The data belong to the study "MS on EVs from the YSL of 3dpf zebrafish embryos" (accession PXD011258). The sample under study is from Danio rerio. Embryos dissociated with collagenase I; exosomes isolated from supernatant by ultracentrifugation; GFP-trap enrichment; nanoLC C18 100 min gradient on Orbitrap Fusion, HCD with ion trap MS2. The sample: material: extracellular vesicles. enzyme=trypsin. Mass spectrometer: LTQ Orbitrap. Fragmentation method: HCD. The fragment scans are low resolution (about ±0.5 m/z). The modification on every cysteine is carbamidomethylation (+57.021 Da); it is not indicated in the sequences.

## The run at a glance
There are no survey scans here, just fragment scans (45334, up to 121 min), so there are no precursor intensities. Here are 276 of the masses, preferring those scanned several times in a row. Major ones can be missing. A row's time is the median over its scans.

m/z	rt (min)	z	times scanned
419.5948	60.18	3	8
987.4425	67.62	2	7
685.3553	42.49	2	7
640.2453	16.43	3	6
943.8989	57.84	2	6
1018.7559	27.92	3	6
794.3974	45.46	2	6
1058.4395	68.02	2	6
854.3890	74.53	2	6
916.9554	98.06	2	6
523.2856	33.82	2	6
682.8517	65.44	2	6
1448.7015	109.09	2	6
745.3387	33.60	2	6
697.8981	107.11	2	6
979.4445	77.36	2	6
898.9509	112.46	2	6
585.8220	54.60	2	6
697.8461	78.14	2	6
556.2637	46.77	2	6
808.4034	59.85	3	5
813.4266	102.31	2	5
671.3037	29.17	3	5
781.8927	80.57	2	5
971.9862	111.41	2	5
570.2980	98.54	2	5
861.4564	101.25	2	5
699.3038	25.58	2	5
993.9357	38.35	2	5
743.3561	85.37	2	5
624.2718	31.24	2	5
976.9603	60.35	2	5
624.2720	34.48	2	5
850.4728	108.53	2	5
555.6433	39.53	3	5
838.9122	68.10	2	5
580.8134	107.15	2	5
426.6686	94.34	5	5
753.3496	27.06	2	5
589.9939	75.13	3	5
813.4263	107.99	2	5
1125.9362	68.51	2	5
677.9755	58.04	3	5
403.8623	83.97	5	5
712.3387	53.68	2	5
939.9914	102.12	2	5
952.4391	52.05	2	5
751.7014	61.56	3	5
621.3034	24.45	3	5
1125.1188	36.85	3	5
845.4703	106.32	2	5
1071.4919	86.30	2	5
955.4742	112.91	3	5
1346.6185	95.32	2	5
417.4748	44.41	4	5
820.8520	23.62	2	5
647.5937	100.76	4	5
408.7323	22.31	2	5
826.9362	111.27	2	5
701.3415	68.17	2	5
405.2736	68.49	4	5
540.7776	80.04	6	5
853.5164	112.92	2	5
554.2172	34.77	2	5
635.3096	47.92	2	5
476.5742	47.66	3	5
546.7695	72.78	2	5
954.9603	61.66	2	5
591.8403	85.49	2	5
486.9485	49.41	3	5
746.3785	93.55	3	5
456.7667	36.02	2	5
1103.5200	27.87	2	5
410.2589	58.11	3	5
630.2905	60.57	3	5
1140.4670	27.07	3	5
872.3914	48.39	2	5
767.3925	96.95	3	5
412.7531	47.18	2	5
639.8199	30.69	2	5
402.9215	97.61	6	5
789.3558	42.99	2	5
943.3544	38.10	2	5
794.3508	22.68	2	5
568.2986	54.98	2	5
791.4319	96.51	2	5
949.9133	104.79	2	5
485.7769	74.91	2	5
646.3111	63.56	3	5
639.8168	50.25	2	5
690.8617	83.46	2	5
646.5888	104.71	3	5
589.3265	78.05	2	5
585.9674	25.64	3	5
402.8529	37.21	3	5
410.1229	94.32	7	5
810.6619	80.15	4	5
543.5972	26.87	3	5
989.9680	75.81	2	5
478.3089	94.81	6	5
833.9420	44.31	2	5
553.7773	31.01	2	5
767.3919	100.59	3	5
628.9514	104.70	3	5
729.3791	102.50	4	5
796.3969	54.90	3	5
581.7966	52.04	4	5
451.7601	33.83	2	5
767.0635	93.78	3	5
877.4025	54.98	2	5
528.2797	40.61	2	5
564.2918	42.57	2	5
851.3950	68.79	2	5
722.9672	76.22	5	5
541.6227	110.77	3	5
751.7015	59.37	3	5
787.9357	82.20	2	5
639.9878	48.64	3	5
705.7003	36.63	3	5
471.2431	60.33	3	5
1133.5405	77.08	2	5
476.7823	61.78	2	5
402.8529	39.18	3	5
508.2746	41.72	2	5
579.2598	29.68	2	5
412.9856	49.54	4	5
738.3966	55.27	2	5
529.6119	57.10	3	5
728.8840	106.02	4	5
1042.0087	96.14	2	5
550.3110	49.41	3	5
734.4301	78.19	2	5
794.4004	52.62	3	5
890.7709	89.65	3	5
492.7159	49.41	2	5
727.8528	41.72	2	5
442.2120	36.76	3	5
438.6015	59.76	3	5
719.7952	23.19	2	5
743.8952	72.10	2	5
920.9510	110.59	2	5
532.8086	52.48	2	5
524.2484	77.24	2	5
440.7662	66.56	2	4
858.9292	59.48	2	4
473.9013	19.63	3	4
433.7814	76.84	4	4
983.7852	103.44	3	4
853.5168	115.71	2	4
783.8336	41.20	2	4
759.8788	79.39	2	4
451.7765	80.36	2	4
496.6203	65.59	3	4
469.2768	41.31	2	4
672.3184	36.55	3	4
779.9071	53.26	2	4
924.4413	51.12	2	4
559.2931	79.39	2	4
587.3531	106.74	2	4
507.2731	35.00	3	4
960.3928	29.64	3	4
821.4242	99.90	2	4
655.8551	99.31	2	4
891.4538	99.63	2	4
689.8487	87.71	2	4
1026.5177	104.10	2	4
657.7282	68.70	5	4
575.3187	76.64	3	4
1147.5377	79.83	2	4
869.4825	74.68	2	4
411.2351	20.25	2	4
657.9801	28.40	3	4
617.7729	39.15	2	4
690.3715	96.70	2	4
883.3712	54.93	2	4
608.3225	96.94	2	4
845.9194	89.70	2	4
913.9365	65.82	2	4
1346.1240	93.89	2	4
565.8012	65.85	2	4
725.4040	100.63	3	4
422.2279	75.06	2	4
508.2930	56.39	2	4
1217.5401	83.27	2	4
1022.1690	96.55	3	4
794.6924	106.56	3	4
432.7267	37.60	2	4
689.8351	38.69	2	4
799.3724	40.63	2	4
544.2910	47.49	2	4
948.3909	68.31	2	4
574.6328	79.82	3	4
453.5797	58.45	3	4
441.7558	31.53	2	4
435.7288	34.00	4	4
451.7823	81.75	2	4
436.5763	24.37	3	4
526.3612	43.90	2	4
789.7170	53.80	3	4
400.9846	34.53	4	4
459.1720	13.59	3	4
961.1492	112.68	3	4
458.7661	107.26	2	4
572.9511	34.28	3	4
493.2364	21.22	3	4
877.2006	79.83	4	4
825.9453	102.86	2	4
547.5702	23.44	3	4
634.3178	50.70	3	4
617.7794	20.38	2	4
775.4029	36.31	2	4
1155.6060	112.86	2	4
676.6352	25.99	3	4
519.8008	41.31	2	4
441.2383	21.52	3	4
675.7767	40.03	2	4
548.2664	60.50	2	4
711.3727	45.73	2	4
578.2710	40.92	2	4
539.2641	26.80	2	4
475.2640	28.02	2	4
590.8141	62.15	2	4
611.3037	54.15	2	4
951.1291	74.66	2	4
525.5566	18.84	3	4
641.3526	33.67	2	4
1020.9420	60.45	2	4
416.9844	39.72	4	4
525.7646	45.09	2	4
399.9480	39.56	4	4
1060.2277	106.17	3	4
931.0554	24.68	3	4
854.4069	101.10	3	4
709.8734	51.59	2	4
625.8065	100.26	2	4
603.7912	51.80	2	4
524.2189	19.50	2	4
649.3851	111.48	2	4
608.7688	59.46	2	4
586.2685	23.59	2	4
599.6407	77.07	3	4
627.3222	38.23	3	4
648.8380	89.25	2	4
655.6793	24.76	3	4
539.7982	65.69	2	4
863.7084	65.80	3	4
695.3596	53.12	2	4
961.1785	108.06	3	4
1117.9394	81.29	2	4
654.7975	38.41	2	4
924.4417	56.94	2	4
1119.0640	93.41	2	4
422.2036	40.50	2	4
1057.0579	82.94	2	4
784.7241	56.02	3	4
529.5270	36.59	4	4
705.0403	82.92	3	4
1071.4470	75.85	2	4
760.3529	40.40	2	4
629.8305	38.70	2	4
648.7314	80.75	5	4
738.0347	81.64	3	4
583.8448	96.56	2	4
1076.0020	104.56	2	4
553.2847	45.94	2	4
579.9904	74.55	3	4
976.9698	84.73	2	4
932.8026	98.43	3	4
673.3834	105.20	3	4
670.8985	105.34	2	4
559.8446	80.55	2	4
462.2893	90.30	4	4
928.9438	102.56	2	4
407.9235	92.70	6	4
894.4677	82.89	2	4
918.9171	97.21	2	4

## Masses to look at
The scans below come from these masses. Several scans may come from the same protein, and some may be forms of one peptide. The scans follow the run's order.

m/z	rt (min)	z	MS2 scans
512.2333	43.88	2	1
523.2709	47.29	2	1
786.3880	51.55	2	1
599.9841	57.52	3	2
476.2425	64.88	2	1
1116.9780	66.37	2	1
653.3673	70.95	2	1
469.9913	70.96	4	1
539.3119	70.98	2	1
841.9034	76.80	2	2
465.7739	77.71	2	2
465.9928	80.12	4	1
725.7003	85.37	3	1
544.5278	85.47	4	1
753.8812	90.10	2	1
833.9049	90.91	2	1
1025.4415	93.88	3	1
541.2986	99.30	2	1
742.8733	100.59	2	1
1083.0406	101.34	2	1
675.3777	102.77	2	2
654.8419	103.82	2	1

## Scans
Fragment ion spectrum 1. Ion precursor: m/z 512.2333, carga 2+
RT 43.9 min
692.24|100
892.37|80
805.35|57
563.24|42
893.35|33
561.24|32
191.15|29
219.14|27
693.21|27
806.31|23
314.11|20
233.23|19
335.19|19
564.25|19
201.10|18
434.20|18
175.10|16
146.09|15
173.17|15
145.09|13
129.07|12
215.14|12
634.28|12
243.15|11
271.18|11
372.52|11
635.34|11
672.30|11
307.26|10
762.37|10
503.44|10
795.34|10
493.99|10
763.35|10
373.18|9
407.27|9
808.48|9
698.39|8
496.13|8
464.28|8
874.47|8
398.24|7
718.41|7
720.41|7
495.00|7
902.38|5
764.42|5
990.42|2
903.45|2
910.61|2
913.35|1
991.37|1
Peak assignments: y1 at 175.10, y2 at 335.19, y3 at 434.20, y4 at 563.24, y5 at 692.24, y6 at 805.35, y7 at 892.37, b2 at 219.14, y7-H2O at 874.47, b2-H2O at 201.10, b3-H2O at 314.11, a2 at 191.15, prec-H2O++ at 503.44, y4 iso1 at 564.25, y5 iso1 at 693.21, y6 iso1 at 806.31, y7 iso1 at 893.35
Rank 1: MSIEEVCR
Probability correct: 0.99

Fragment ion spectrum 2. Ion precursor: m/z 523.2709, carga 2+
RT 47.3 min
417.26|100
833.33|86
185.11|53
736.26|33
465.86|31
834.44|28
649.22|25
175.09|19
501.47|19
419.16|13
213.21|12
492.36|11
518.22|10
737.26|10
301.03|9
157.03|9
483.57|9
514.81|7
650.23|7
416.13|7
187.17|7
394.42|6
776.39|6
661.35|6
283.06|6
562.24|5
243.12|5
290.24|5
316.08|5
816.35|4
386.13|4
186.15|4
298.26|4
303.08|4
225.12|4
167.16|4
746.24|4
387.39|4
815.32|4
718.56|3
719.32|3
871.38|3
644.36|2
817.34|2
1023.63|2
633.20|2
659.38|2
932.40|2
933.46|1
Peak assignments: y1 at 175.09, y2 at 290.24, y3 at 419.16, y4 at 518.22, y5 at 649.22, y6 at 736.26, y7 at 833.33, y7++ at 417.26, y8 at 932.40, b2 at 213.21, b8 at 871.38, y1-H2O at 157.03, y5-H2O++ at 316.08, y7-H2O at 815.32, y7-NH3 at 816.35, a2 at 185.11, y5 iso1 at 650.23, y6 iso1 at 737.26, y7-NH3 iso1 at 817.34, y7 iso1 at 834.44, y8 iso1 at 933.46
Rank 1: IVPSMVEDR
Probability correct: 0.99

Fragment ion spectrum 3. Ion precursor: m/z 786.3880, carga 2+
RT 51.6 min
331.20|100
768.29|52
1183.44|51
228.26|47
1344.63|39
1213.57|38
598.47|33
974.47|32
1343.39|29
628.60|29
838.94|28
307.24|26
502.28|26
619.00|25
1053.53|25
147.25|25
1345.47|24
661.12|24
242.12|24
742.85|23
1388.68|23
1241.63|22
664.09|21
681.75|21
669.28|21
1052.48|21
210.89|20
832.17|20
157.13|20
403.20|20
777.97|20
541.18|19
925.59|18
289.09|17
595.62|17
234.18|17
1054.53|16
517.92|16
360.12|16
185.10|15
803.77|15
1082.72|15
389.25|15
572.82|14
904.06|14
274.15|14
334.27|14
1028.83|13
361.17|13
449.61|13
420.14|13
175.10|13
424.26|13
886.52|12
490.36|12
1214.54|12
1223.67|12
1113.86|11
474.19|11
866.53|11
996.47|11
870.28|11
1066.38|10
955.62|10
Peak assignments: y1 at 147.25, y2 at 234.18, y3 at 331.20, y5 at 541.18, y6 at 598.47, y7 at 669.28, y9 at 925.59, y11 at 1183.44, y14++ at 742.85, b2 at 185.10, b3 at 242.12, b4 at 389.25, b9 at 974.47, b12 at 1241.63, b8-NH3 at 886.52, b12-H2O at 1223.67, a2 at 157.13, a5 at 490.36
Rank 1: SPGFEEQQAGPLPSK
Probability correct: 0.99

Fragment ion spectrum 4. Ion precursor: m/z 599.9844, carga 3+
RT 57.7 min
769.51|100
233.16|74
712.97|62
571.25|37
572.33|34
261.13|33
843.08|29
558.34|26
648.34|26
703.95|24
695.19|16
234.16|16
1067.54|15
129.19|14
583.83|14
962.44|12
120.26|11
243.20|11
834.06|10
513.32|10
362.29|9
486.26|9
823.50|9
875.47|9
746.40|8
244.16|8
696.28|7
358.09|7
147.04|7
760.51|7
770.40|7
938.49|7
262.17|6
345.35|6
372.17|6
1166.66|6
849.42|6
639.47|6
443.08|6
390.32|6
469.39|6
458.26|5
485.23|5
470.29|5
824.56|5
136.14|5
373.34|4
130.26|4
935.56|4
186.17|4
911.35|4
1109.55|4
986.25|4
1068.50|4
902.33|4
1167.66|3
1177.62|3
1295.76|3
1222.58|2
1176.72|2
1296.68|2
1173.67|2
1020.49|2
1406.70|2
Peak assignments: y1 at 147.04, y2 at 234.16, y3 at 362.29, y5 at 558.34, y7 at 823.50, y8 at 938.49, y9 at 1067.54, y10 at 1166.66, y10++ at 583.83, y11 at 1295.76, y11++ at 648.34, y12++ at 712.97, y13++ at 769.51, y13+++ at 513.32, y14++ at 843.08, b2 at 261.13, y1-H2O at 129.19, y11-H2O++ at 639.47, y12-H2O at 1406.70, y12-H2O++ at 703.95, y13-H2O++ at 760.51, y14-H2O++ at 834.06, b2-H2O at 243.20, b4-H2O at 485.23, b4-NH3 at 486.26, b10-H2O at 1222.58, a2 at 233.16, imm. F at 120.26, y7 iso1 at 824.56, y9 iso1 at 1068.50, y10 iso1 at 1167.66, y11 iso1 at 1296.68
Rank 1: LFIEEVEDKHPVQSK
Probability correct: 0.99

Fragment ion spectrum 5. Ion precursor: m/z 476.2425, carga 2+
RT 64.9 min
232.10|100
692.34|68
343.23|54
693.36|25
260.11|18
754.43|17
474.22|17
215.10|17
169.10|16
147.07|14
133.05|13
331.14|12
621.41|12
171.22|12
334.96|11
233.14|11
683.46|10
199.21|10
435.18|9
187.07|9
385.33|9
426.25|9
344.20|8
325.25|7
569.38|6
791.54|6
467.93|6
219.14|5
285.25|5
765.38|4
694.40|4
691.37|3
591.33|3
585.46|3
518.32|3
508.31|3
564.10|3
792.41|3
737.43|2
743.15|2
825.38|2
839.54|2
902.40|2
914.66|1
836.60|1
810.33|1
Peak assignments: y1 at 147.07, y3 at 343.23, y4 at 474.22, y5 at 621.41, y6 at 692.34, y7 at 791.54, b2 at 260.11, b3 at 331.14, y3-H2O at 325.25, b5-H2O at 591.33, a1 at 133.05, a2 at 232.10, y6 iso1 at 693.36, y7 iso1 at 792.41
Rank 1: CVAFMPVK
Probability correct: 0.95

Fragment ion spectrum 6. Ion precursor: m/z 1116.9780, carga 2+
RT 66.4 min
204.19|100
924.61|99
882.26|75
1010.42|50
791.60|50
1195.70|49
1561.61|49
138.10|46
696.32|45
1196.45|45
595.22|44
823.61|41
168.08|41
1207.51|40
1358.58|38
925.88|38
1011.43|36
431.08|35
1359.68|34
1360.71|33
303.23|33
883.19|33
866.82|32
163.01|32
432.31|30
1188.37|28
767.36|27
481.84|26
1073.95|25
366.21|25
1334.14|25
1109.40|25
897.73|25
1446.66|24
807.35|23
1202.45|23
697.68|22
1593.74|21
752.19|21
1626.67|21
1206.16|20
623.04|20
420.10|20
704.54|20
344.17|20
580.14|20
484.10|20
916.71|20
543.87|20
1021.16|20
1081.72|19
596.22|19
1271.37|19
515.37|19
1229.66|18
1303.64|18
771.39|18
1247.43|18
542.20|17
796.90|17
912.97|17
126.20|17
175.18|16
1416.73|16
Peak assignments: y1 at 175.18, y2 at 303.23, y4 at 595.22, y5 at 696.32, y6 at 882.26, y7 at 1010.42, y9 at 1195.70, y10 at 1358.58, y17++ at 1073.95, b4 at 431.08, b7-NH3 at 771.39, y4 iso1 at 596.22, y6 iso1 at 883.19, y7 iso1 at 1011.43, y10 iso1 at 1359.68
Rank 1: SNNDLEDSYGQQWTYEQR
Probability correct: 0.99

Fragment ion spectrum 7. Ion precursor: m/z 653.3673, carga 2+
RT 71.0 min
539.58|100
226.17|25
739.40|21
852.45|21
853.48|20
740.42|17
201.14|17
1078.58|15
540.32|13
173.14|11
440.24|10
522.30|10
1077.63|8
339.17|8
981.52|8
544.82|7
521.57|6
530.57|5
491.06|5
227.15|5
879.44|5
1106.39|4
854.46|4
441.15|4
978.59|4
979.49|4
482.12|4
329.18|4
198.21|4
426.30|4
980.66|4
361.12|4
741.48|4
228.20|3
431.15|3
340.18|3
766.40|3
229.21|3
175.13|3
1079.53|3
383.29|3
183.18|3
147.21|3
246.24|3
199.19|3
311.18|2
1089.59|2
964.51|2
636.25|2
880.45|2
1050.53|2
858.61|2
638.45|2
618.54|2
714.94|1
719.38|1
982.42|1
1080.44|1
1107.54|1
Peak assignments: y1 at 175.13, y2 at 246.24, y3 at 383.29, y4 at 440.24, y7 at 739.40, y8 at 852.45, y10 at 1077.63, y10++ at 539.58, y5-NH3 at 522.30, b6-H2O at 636.25, a2 at 201.14, a4 at 426.30
Rank 1: DIPQLSIVGHAR
Probability correct: 0.99

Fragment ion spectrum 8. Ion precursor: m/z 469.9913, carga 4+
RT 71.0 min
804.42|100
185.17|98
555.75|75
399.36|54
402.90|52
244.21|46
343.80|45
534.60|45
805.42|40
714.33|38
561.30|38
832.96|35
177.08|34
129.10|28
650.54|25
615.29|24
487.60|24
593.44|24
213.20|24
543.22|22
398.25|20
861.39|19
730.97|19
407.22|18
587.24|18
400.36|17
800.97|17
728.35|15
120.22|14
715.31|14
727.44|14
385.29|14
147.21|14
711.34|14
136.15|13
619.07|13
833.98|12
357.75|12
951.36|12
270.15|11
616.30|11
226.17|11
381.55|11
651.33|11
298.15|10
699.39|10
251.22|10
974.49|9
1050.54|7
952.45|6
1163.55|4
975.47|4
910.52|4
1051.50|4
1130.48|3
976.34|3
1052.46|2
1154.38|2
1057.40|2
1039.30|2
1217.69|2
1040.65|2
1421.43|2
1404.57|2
Peak assignments: y1 at 147.21, y2 at 244.21, y3 at 407.22, y7 at 804.42, y7++ at 402.90, y8 at 951.36, y9 at 1050.54, y10 at 1163.55, y12++ at 730.97, y12+++ at 487.60, y14++ at 832.96, y14+++ at 555.75, y15+++ at 593.44, b2 at 213.20, b3 at 270.15, b6 at 714.33, b6++ at 357.75, y1-H2O at 129.10, y2-H2O at 226.17, a2 at 185.17, imm. F at 120.22, imm. Y at 136.15, b6 iso1 at 715.31, y7 iso1 at 805.42, y8 iso1 at 952.45, y9 iso1 at 1051.50
Rank 1: VLGFCHLVM(+15.99)PGDKYPK
Probability correct: 0.99

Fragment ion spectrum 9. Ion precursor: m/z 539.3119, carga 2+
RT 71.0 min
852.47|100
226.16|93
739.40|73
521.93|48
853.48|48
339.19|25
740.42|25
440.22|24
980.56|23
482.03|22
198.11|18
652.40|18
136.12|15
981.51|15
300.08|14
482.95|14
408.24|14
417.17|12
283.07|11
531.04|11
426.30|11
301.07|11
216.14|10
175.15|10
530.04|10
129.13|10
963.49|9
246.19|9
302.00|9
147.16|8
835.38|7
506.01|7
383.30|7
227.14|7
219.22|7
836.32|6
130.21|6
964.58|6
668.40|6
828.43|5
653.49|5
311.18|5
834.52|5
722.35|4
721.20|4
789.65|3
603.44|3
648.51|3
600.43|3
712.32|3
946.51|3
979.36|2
Relative to scan 7, the neutral mass is about 228.11 Da lighter. The peaks in common include that scan's y1, y2, y3, y4, y7 and y8.
Peak assignments: y1 at 175.15, y2 at 246.19, y3 at 383.30, y4 at 440.22, y6 at 652.40, y7 at 739.40, y8 at 852.47, y9 at 980.56, b2 at 226.16, b3 at 339.19, b4 at 426.30, y7-NH3 at 722.35, y8-H2O at 834.52, y8-NH3 at 835.38, y9-NH3 at 963.49, b4-H2O at 408.24, a2 at 198.11, a3 at 311.18, y6 iso1 at 653.49, y7 iso1 at 740.42, y8 iso1 at 853.48, y9-NH3 iso1 at 964.58, y9 iso1 at 981.51
Rank 1: PQLSIVGHAR
Probability correct: 0.99

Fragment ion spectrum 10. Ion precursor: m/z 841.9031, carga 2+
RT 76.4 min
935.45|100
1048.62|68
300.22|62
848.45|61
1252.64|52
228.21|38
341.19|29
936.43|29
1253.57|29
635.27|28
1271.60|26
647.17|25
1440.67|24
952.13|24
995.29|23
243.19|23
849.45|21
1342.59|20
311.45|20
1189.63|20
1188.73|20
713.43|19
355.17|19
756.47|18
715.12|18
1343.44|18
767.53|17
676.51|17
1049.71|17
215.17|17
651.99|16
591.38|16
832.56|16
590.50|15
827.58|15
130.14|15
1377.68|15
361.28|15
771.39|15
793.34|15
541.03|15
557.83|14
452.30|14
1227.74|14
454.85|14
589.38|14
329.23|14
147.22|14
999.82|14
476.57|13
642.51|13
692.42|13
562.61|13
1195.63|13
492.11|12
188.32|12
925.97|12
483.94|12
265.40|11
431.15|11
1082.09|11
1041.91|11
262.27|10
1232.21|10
Peak assignments: y1 at 147.22, y3 at 361.28, y5 at 591.38, y8 at 848.45, y9 at 935.45, y10 at 1048.62, y11 at 1195.63, y12 at 1252.64, y13++ at 692.42, y14 at 1440.67, b2 at 243.19, b3 at 300.22, b4 at 431.15, b6 at 635.27, y1-NH3 at 130.14, b12-H2O at 1189.63, a2 at 215.17, y8 iso1 at 849.45, y9 iso1 at 936.43, y10 iso1 at 1049.71, y12 iso1 at 1253.57
Rank 1: IEGMGM(+15.99)ISGTVDDTLK
Probability correct: 0.99

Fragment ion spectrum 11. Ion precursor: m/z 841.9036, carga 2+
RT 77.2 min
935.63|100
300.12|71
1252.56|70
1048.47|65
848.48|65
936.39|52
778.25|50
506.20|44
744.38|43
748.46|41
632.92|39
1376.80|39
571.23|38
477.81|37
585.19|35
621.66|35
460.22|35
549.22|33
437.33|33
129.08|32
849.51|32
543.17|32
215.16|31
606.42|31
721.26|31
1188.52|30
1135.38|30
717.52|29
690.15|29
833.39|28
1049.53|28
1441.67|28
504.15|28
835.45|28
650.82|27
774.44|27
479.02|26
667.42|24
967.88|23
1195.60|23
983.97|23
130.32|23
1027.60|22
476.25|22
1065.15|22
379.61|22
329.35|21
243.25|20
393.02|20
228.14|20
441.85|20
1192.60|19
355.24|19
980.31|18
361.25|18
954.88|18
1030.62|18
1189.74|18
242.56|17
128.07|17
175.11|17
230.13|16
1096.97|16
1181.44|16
Same precursor as scan 10. Recurring here: scan 10's b3, y3, y8, y9, y10, y11 and y12.
Peak assignments: y3 at 361.25, y4 at 476.25, y6 at 690.15, y8 at 848.48, y9 at 935.63, y10 at 1048.47, y11 at 1195.60, y12 at 1252.56, y14++ at 721.26, b3 at 300.12, b7 at 748.46, b8 at 835.45, y1-H2O at 129.08, y7-NH3 at 774.44, y10-H2O at 1030.62, a2 at 215.16, a5 at 460.22, b2 or y2-NH3 at 243.25, y8 iso1 at 849.51, y10 iso1 at 1049.53
Rank 1: IEGMGM(+15.99)ISGTVDDTLK
Probability correct: 0.90
Could also be: IEGM(+15.99)GMISGTVDDTLK, 0.10
The peaks do not settle the modification site.

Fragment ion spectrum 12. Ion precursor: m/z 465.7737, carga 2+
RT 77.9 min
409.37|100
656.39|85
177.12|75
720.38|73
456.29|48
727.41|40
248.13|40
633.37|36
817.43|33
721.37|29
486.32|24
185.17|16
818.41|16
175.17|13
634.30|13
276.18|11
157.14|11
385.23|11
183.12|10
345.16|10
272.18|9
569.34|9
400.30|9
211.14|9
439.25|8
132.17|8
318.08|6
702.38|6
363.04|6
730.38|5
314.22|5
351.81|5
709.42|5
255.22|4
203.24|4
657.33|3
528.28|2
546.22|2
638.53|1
Peak assignments: y1 at 175.17, y2 at 272.18, y3 at 385.23, y4 at 486.32, y5 at 633.37, y6 at 720.38, y7 at 817.43, y7++ at 409.37, b2 at 211.14, b5 at 546.22, y1-H2O at 157.14, y2-NH3 at 255.22, y6-H2O at 702.38, y6-H2O++ at 351.81, y7-H2O++ at 400.30, b5-H2O at 528.28, a2 at 183.12, prec-H2O++ at 456.29, y5 iso1 at 634.30, y6 iso1 at 721.37, y7 iso1 at 818.41
Rank 1: IPSFTIPR
Probability correct: 0.99

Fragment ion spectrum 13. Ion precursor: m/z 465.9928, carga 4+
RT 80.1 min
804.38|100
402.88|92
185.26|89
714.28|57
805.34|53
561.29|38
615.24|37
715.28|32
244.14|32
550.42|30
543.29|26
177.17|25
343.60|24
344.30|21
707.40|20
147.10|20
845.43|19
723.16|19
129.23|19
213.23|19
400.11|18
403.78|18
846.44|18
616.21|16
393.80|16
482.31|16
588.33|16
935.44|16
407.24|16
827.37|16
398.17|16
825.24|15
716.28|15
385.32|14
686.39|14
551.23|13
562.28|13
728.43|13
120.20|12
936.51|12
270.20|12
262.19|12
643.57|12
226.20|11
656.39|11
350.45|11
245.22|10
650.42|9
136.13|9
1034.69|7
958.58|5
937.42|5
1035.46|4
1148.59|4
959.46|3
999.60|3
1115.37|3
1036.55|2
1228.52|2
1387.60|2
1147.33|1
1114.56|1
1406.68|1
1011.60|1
Compared with scan 8, the neutral mass is about 15.99 Da lighter. Recurring here: that scan's b2, b3, b6, y1, y2, y3, y7 and y7++. Shifted by that mass, divided by the ion's charge: that scan's y8 to 935.44, y9 to 1034.69, y12++ to 723.16, y12+++ to 482.31, y14++ to 825.24.
Peak assignments: y1 at 147.10, y2 at 244.14, y3 at 407.24, y5 at 650.42, y6 at 707.40, y7 at 804.38, y7++ at 402.88, y8 at 935.44, y9 at 1034.69, y12++ at 723.16, y12+++ at 482.31, y14++ at 825.24, y14+++ at 550.42, y15+++ at 588.33, b2 at 213.23, b3 at 270.20, b6 at 714.28, b7 at 827.37, y2-H2O at 226.20, a2 at 185.26, imm. F at 120.20, imm. Y at 136.13, b6 iso1 at 715.28, y7 iso1 at 805.34, y8 iso1 at 936.51
Rank 1: VLGFCHLVMPGDKYPK
Probability correct: 0.99

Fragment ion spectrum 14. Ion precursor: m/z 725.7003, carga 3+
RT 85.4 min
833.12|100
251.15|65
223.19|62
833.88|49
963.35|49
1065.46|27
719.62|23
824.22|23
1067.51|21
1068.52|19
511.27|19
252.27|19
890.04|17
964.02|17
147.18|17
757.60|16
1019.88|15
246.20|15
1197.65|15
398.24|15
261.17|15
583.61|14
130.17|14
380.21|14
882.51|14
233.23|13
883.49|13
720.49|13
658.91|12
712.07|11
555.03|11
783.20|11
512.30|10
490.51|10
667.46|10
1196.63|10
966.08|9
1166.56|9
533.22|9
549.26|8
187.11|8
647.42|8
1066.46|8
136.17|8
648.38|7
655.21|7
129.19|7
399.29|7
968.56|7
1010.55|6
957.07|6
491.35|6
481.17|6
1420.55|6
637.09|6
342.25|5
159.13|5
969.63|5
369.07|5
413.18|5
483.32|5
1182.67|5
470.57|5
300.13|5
Peak assignments: y1 at 147.18, y2 at 246.20, y5 at 549.26, y8 at 882.51, y9 at 1010.55, y10 at 1067.51, y11 at 1196.63, y12++ at 667.46, y13 at 1420.55, y15++ at 833.12, y17++ at 963.35, y18++ at 1019.88, b2 at 251.15, b3 at 398.24, b4 at 511.27, b8++ at 490.51, b9++ at 555.03, b10++ at 583.61, b11++ at 647.42, b13++ at 757.60, y1-H2O at 129.19, y1-NH3 at 130.17, b2-H2O at 233.23, b3-H2O at 380.21, a2 at 223.19, a4 at 483.32, imm. Y at 136.17
Rank 1: HLFIPFSHEGQYGISSEVK
Probability correct: 0.99

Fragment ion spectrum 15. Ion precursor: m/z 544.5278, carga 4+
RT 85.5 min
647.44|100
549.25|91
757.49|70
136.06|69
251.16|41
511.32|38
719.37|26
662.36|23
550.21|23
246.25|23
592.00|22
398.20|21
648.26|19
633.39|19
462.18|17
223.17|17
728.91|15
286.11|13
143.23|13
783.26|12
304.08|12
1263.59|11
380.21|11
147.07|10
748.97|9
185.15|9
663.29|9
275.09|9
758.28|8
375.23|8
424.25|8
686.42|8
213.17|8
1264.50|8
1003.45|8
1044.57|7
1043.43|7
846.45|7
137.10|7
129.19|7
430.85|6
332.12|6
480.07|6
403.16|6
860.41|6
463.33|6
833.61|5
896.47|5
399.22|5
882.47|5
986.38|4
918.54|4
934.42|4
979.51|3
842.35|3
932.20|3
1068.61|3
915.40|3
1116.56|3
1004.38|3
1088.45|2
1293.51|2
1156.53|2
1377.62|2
The same neutral mass as scan 14, at another charge and at about the same time. Shared peaks include scan 14's b3, b4, b11++, b13++, y1, y2, y5 and y8.
Peak assignments: y1 at 147.07, y2 at 246.25, y3 at 375.23, y4 at 462.18, y5 at 549.25, y5++ at 275.09, y6 at 662.36, y7 at 719.37, y8 at 882.47, b2 at 251.16, b3 at 398.20, b4 at 511.32, b7 at 842.35, b8 at 979.51, b11 at 1293.51, b11++ at 647.44, b12++ at 728.91, b13++ at 757.49, b3-H2O at 380.21, a2 at 223.17, imm. Y at 136.06, b3 iso1 at 399.22, y4 iso1 at 463.33, y5 iso1 at 550.21, y6 iso1 at 663.29
Rank 1: HLFIPFSHEGQYGISSEVK
Probability correct: 0.99

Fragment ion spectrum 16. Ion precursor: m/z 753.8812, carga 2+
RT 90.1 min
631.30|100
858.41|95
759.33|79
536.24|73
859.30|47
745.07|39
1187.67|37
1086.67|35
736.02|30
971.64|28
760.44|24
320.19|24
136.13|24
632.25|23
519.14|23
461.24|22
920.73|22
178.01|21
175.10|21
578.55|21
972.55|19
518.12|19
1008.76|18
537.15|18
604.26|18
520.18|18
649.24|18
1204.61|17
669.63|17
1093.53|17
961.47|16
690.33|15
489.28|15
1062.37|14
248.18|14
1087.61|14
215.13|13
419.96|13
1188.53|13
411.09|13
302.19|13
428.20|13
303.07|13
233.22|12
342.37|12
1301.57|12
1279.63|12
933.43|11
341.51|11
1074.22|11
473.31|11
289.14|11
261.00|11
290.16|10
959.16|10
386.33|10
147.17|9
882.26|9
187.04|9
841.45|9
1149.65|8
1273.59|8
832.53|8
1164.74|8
Peak assignments: y1 at 175.10, y4 at 461.24, y6 at 631.30, y7 at 759.33, y8 at 858.41, y9 at 971.64, y10 at 1086.67, y11 at 1187.67, y12 at 1301.57, b2 at 320.19, b4 at 536.24, b5 at 649.24, b8 at 933.43, y8-NH3 at 841.45, b2-H2O at 302.19, b4-H2O at 518.12, b4-NH3 at 519.14, a1 at 178.01, prec-H2O++ at 745.07, imm. Y at 136.13, b4 iso1 at 537.15, y7 iso1 at 760.44, y8 iso1 at 859.30, y9 iso1 at 972.55, y10 iso1 at 1087.61, y11 iso1 at 1188.53
Rank 1: (+42.01)-YNTDIVQGLTNAR
Probability correct: 0.75

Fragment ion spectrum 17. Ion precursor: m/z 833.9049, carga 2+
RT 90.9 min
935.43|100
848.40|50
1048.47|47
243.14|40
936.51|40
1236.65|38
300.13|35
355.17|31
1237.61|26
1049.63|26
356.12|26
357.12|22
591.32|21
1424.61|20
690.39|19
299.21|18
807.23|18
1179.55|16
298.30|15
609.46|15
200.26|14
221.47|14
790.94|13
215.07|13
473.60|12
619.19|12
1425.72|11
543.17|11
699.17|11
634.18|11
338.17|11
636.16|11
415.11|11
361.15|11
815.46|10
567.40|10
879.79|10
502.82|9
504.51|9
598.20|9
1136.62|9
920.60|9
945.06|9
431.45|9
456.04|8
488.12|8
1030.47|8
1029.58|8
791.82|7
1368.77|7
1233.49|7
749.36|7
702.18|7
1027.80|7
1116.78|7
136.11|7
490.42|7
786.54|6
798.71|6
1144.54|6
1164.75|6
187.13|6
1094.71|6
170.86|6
Against scan 10, this peptide measures about 16.00 Da lighter. Shared peaks include that scan's b2, b3, y3, y5, y8, y9 and y10. Shifted by that mass: that scan's b6 to 619.19, y11 to 1179.55, y12 to 1236.65, y14 to 1424.61.
Peak assignments: y3 at 361.15, y5 at 591.32, y6 at 690.39, y8 at 848.40, y9 at 935.43, y10 at 1048.47, y11 at 1179.55, y12 at 1236.65, y14 at 1424.61, b2 at 243.14, b3 at 300.13, b5 at 488.12, b6 at 619.19, y10-H2O at 1030.47, a2 at 215.07, y9 iso1 at 936.51, y10 iso1 at 1049.63, y12 iso1 at 1237.61, y14 iso1 at 1425.72
Rank 1: IEGMGMISGTVDDTLK
Probability correct: 0.99

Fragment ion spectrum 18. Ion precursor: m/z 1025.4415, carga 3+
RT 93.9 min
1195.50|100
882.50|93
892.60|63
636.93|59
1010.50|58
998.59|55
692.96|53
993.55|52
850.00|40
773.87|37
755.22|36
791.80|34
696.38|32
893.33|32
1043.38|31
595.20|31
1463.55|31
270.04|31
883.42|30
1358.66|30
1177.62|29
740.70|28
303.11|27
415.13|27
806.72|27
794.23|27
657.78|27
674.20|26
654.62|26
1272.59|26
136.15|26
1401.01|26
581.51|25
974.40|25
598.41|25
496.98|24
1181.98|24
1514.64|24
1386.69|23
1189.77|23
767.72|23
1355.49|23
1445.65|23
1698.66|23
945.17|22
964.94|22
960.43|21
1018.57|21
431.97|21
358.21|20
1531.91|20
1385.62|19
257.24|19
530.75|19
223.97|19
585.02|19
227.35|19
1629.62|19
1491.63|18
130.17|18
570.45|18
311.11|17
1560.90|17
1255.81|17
Relative to scan 6, this peptide measures about 841.36 Da heavier. The peaks in common include that scan's y2, y4, y5, y6, y7, y9 and y10. Shifted by that mass: scan 6's b4 to 1272.59 (b10 here).
Peak assignments: y2 at 303.11, y3 at 431.97, y4 at 595.20, y5 at 696.38, y6 at 882.50, y7 at 1010.50, y9 at 1195.50, y9++ at 598.41, y10 at 1358.66, y11 at 1445.65, b2 at 270.04, b8 at 1043.38, b10 at 1272.59, b10++ at 636.93, b11 at 1385.62, b12 at 1514.64, b13 at 1629.62, b19++ at 1189.77, b22++ at 1386.69, y3-NH3 at 415.13, y9-H2O at 1177.62, b14-H2O at 1698.66, b14-H2O++ at 850.00, imm. Y at 136.15, y6 iso1 at 883.42
Rank 1: (+42.01)-LNWDDRSNNDLEDSYGQQWTYEQR
Probability correct: 0.70

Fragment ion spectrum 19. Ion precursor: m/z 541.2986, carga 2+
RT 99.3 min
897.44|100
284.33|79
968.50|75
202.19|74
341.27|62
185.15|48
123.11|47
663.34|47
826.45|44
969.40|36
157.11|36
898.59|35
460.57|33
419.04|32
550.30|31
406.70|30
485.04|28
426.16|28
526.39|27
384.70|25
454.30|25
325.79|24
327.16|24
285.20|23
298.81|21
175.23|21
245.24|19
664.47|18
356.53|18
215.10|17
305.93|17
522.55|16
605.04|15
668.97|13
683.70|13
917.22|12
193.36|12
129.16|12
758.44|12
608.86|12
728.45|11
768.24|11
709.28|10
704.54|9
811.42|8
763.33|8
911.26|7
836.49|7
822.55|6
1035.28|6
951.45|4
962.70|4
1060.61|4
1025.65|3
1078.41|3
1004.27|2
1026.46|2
Peak assignments: y1 at 175.23, y4 at 550.30, y5 at 663.34, y6 at 826.45, y7 at 897.44, y8 at 968.50, y8++ at 485.04, b2 at 185.15, y8-NH3 at 951.45, b7-H2O at 758.44, a2 or y1-H2O at 157.11, y3 or b4 at 419.04, y5 iso1 at 664.47, y7 iso1 at 898.59, y8 iso1 at 969.40
Rank 1: IAAYLMLMR
Probability correct: 0.99

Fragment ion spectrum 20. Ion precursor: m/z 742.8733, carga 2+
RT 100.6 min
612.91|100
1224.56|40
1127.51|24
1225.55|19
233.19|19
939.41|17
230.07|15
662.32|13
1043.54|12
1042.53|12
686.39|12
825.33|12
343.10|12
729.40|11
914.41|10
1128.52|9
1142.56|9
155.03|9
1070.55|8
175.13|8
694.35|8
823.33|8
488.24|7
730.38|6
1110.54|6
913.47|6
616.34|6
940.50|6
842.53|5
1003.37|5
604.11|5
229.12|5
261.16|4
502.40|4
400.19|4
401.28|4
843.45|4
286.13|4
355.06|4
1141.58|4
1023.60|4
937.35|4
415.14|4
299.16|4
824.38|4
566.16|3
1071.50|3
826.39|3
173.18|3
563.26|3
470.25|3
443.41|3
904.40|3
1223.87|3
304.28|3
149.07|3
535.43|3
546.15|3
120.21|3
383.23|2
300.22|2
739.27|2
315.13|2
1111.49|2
Peak assignments: y1 at 175.13, y3 at 401.28, y4 at 502.40, y5 at 662.32, y6 at 825.33, y7 at 939.41, y7++ at 470.25, y8 at 1070.55, y9 at 1127.51, y10 at 1224.56, y10++ at 612.91, y11++ at 686.39, b2 at 261.16, b4 at 415.14, b5 at 546.15, b7 at 823.33, y3-H2O at 383.23, y9-NH3 at 1110.54, a2 at 233.19, b7 iso1 at 824.38, y6 iso1 at 826.39, y7 iso1 at 940.50, y8 iso1 at 1071.50, y9-NH3 iso1 at 1111.49, y9 iso1 at 1128.52, y10 iso1 at 1225.55
Rank 1: IFPGMNYCTILR
Probability correct: 0.99

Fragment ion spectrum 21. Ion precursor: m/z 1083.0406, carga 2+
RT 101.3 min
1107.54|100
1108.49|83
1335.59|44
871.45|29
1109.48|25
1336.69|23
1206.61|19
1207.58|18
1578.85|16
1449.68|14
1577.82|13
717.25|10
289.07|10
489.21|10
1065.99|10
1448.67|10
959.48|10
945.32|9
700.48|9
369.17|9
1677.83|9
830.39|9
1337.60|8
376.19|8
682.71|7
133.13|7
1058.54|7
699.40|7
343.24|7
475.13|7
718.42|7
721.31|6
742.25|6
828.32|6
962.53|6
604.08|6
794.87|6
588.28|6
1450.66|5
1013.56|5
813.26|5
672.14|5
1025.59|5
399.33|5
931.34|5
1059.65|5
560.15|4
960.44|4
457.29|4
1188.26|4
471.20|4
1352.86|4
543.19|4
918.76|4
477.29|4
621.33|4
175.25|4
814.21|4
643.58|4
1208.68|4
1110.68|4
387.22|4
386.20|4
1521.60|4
Peak assignments: y1 at 175.25, y3 at 387.22, y5 at 621.33, y9 at 1107.54, y10 at 1206.61, y11 at 1335.59, y12 at 1448.67, y13 at 1577.82, b4 at 489.21, b5 at 588.28, b6 at 717.25, b7 at 830.39, b8 at 959.48, b9 at 1058.54, y3-H2O at 369.17, b3-H2O at 343.24, b4-H2O at 471.20, b6-H2O at 699.40, b7-NH3 at 813.26, a8 at 931.34, b8 iso1 at 960.44, b9 iso1 at 1059.65, y9 iso1 at 1108.49, y10 iso1 at 1207.58, y11 iso1 at 1336.69
Rank 1: ISCQVEIEVPQTCSFVLR
Probability correct: 0.99

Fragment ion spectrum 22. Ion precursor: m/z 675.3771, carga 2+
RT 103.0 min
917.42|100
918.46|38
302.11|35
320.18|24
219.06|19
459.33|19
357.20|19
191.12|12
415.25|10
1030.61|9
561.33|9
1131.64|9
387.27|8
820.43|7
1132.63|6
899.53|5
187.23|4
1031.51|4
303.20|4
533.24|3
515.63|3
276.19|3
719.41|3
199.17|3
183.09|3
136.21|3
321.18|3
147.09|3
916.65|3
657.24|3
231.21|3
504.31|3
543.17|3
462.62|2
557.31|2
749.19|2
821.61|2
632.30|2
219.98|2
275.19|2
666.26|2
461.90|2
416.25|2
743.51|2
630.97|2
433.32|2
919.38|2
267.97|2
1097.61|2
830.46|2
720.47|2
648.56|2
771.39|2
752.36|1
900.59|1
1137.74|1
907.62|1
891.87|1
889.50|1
Peak assignments: y1 at 147.09, y3 at 357.20, y4 at 504.31, y5 at 561.33, y6 at 632.30, y7 at 719.41, y8 at 820.43, y9 at 917.42, y9++ at 459.33, y10 at 1030.61, y11 at 1131.64, b2 at 219.06, b3 at 320.18, b4 at 433.32, y9-H2O at 899.53, y11-H2O++ at 557.31, b3-H2O at 302.11, b4-H2O at 415.25, b8-H2O at 771.39, a2 at 191.12, y7 iso1 at 720.47, y8 iso1 at 821.61, y9-H2O iso1 at 900.59, y9 iso1 at 918.46, y10 iso1 at 1031.51, y11 iso1 at 1132.63
Rank 1: AFTLPTSAGFPLK
Probability correct: 0.99

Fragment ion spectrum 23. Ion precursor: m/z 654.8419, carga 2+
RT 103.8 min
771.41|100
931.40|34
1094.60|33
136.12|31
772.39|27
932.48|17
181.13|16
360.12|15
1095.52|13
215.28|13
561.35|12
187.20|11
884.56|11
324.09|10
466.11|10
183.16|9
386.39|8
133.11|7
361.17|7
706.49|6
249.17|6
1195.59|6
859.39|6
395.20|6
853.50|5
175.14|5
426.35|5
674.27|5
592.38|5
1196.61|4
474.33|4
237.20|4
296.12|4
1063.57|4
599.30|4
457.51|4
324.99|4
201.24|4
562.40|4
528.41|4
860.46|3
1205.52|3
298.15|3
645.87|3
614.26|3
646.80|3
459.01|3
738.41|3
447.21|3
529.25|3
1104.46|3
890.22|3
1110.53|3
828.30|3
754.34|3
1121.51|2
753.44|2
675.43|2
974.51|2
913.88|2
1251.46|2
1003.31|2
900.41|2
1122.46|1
Peak assignments: y1 at 175.14, y3 at 474.33, y4 at 561.35, y6 at 771.41, y6++ at 386.39, y7 at 931.40, y7++ at 466.11, y8 at 1094.60, y9 at 1195.59, b2 at 215.28, y6-H2O at 753.44, y6-NH3 at 754.34, b3-H2O at 360.12, a2 at 187.20, prec-H2O++ at 645.87, imm. Y at 136.12, y4 iso1 at 562.40, y6 iso1 at 772.39, y7 iso1 at 932.48, y8 iso1 at 1095.52, y9 iso1 at 1196.61
Rank 1: LTYCPLSLWR
Probability correct: 0.99

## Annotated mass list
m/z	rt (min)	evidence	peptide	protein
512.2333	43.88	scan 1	MSIEEVCR	atp1a3a
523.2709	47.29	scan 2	IVPSMVEDR	apoba
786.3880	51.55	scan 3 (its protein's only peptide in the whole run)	SPGFEEQQAGPLPSK	tmem59 (rests on one peptide)
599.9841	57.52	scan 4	LFIEEVEDKHPVQSK	apoba
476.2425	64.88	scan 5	CVAFMPVK	tmem38a
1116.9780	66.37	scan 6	SNNDLEDSYGQQWTYEQR	atp1a3a
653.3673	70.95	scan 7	DIPQLSIVGHAR	apoba
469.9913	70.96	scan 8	VLGFCHLVM(+15.99)PGDKYPK	atp1a3a
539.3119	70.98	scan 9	PQLSIVGHAR	apoba
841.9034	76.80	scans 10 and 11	IEGMGM(+15.99)ISGTVDDTLK	apoba
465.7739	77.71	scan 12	IPSFTIPR	apoba
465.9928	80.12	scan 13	VLGFCHLVMPGDKYPK	atp1a3a
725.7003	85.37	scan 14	HLFIPFSHEGQYGISSEVK	apoba
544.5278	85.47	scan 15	HLFIPFSHEGQYGISSEVK	apoba
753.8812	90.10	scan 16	(+42.01)-YNTDIVQGLTNAR (uncertain)	atp1a3a, if the peptide is right
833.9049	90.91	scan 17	IEGMGMISGTVDDTLK	apoba
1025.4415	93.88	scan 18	(+42.01)-LNWDDRSNNDLEDSYGQQWTYEQR (uncertain)	atp1a3a, if the peptide is right
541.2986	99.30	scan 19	IAAYLMLMR	apoba
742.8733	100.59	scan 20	IFPGMNYCTILR	apoba
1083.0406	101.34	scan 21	ISCQVEIEVPQTCSFVLR	apoba
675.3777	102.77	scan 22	AFTLPTSAGFPLK	apoba
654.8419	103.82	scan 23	LTYCPLSLWR	clptm1

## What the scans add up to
- Scans 1, 6, 8 and 13: 3 peptides of Sodium/potassium-transporting ATPase subunit alpha (atp1a3a, Q6P271). These scans cover residues 46-53, 552-567 and 894-911 of its 1023 residues. Scans 16 and 18 may belong here too.
- Scans 2, 4, 7, 9, 10, 11, 12, 14, 15, 17, 19, 20, 21 and 22: 11 peptides of Apolipoprotein B-100 (apoba, A0A8N7T7N7). These scans cover residues 67-84, 253-271, 297-311, 546-554, 814-826, 929-937, 946-957, 1080-1091, 1304-1311 and 1371-1386 of its 4416 residues.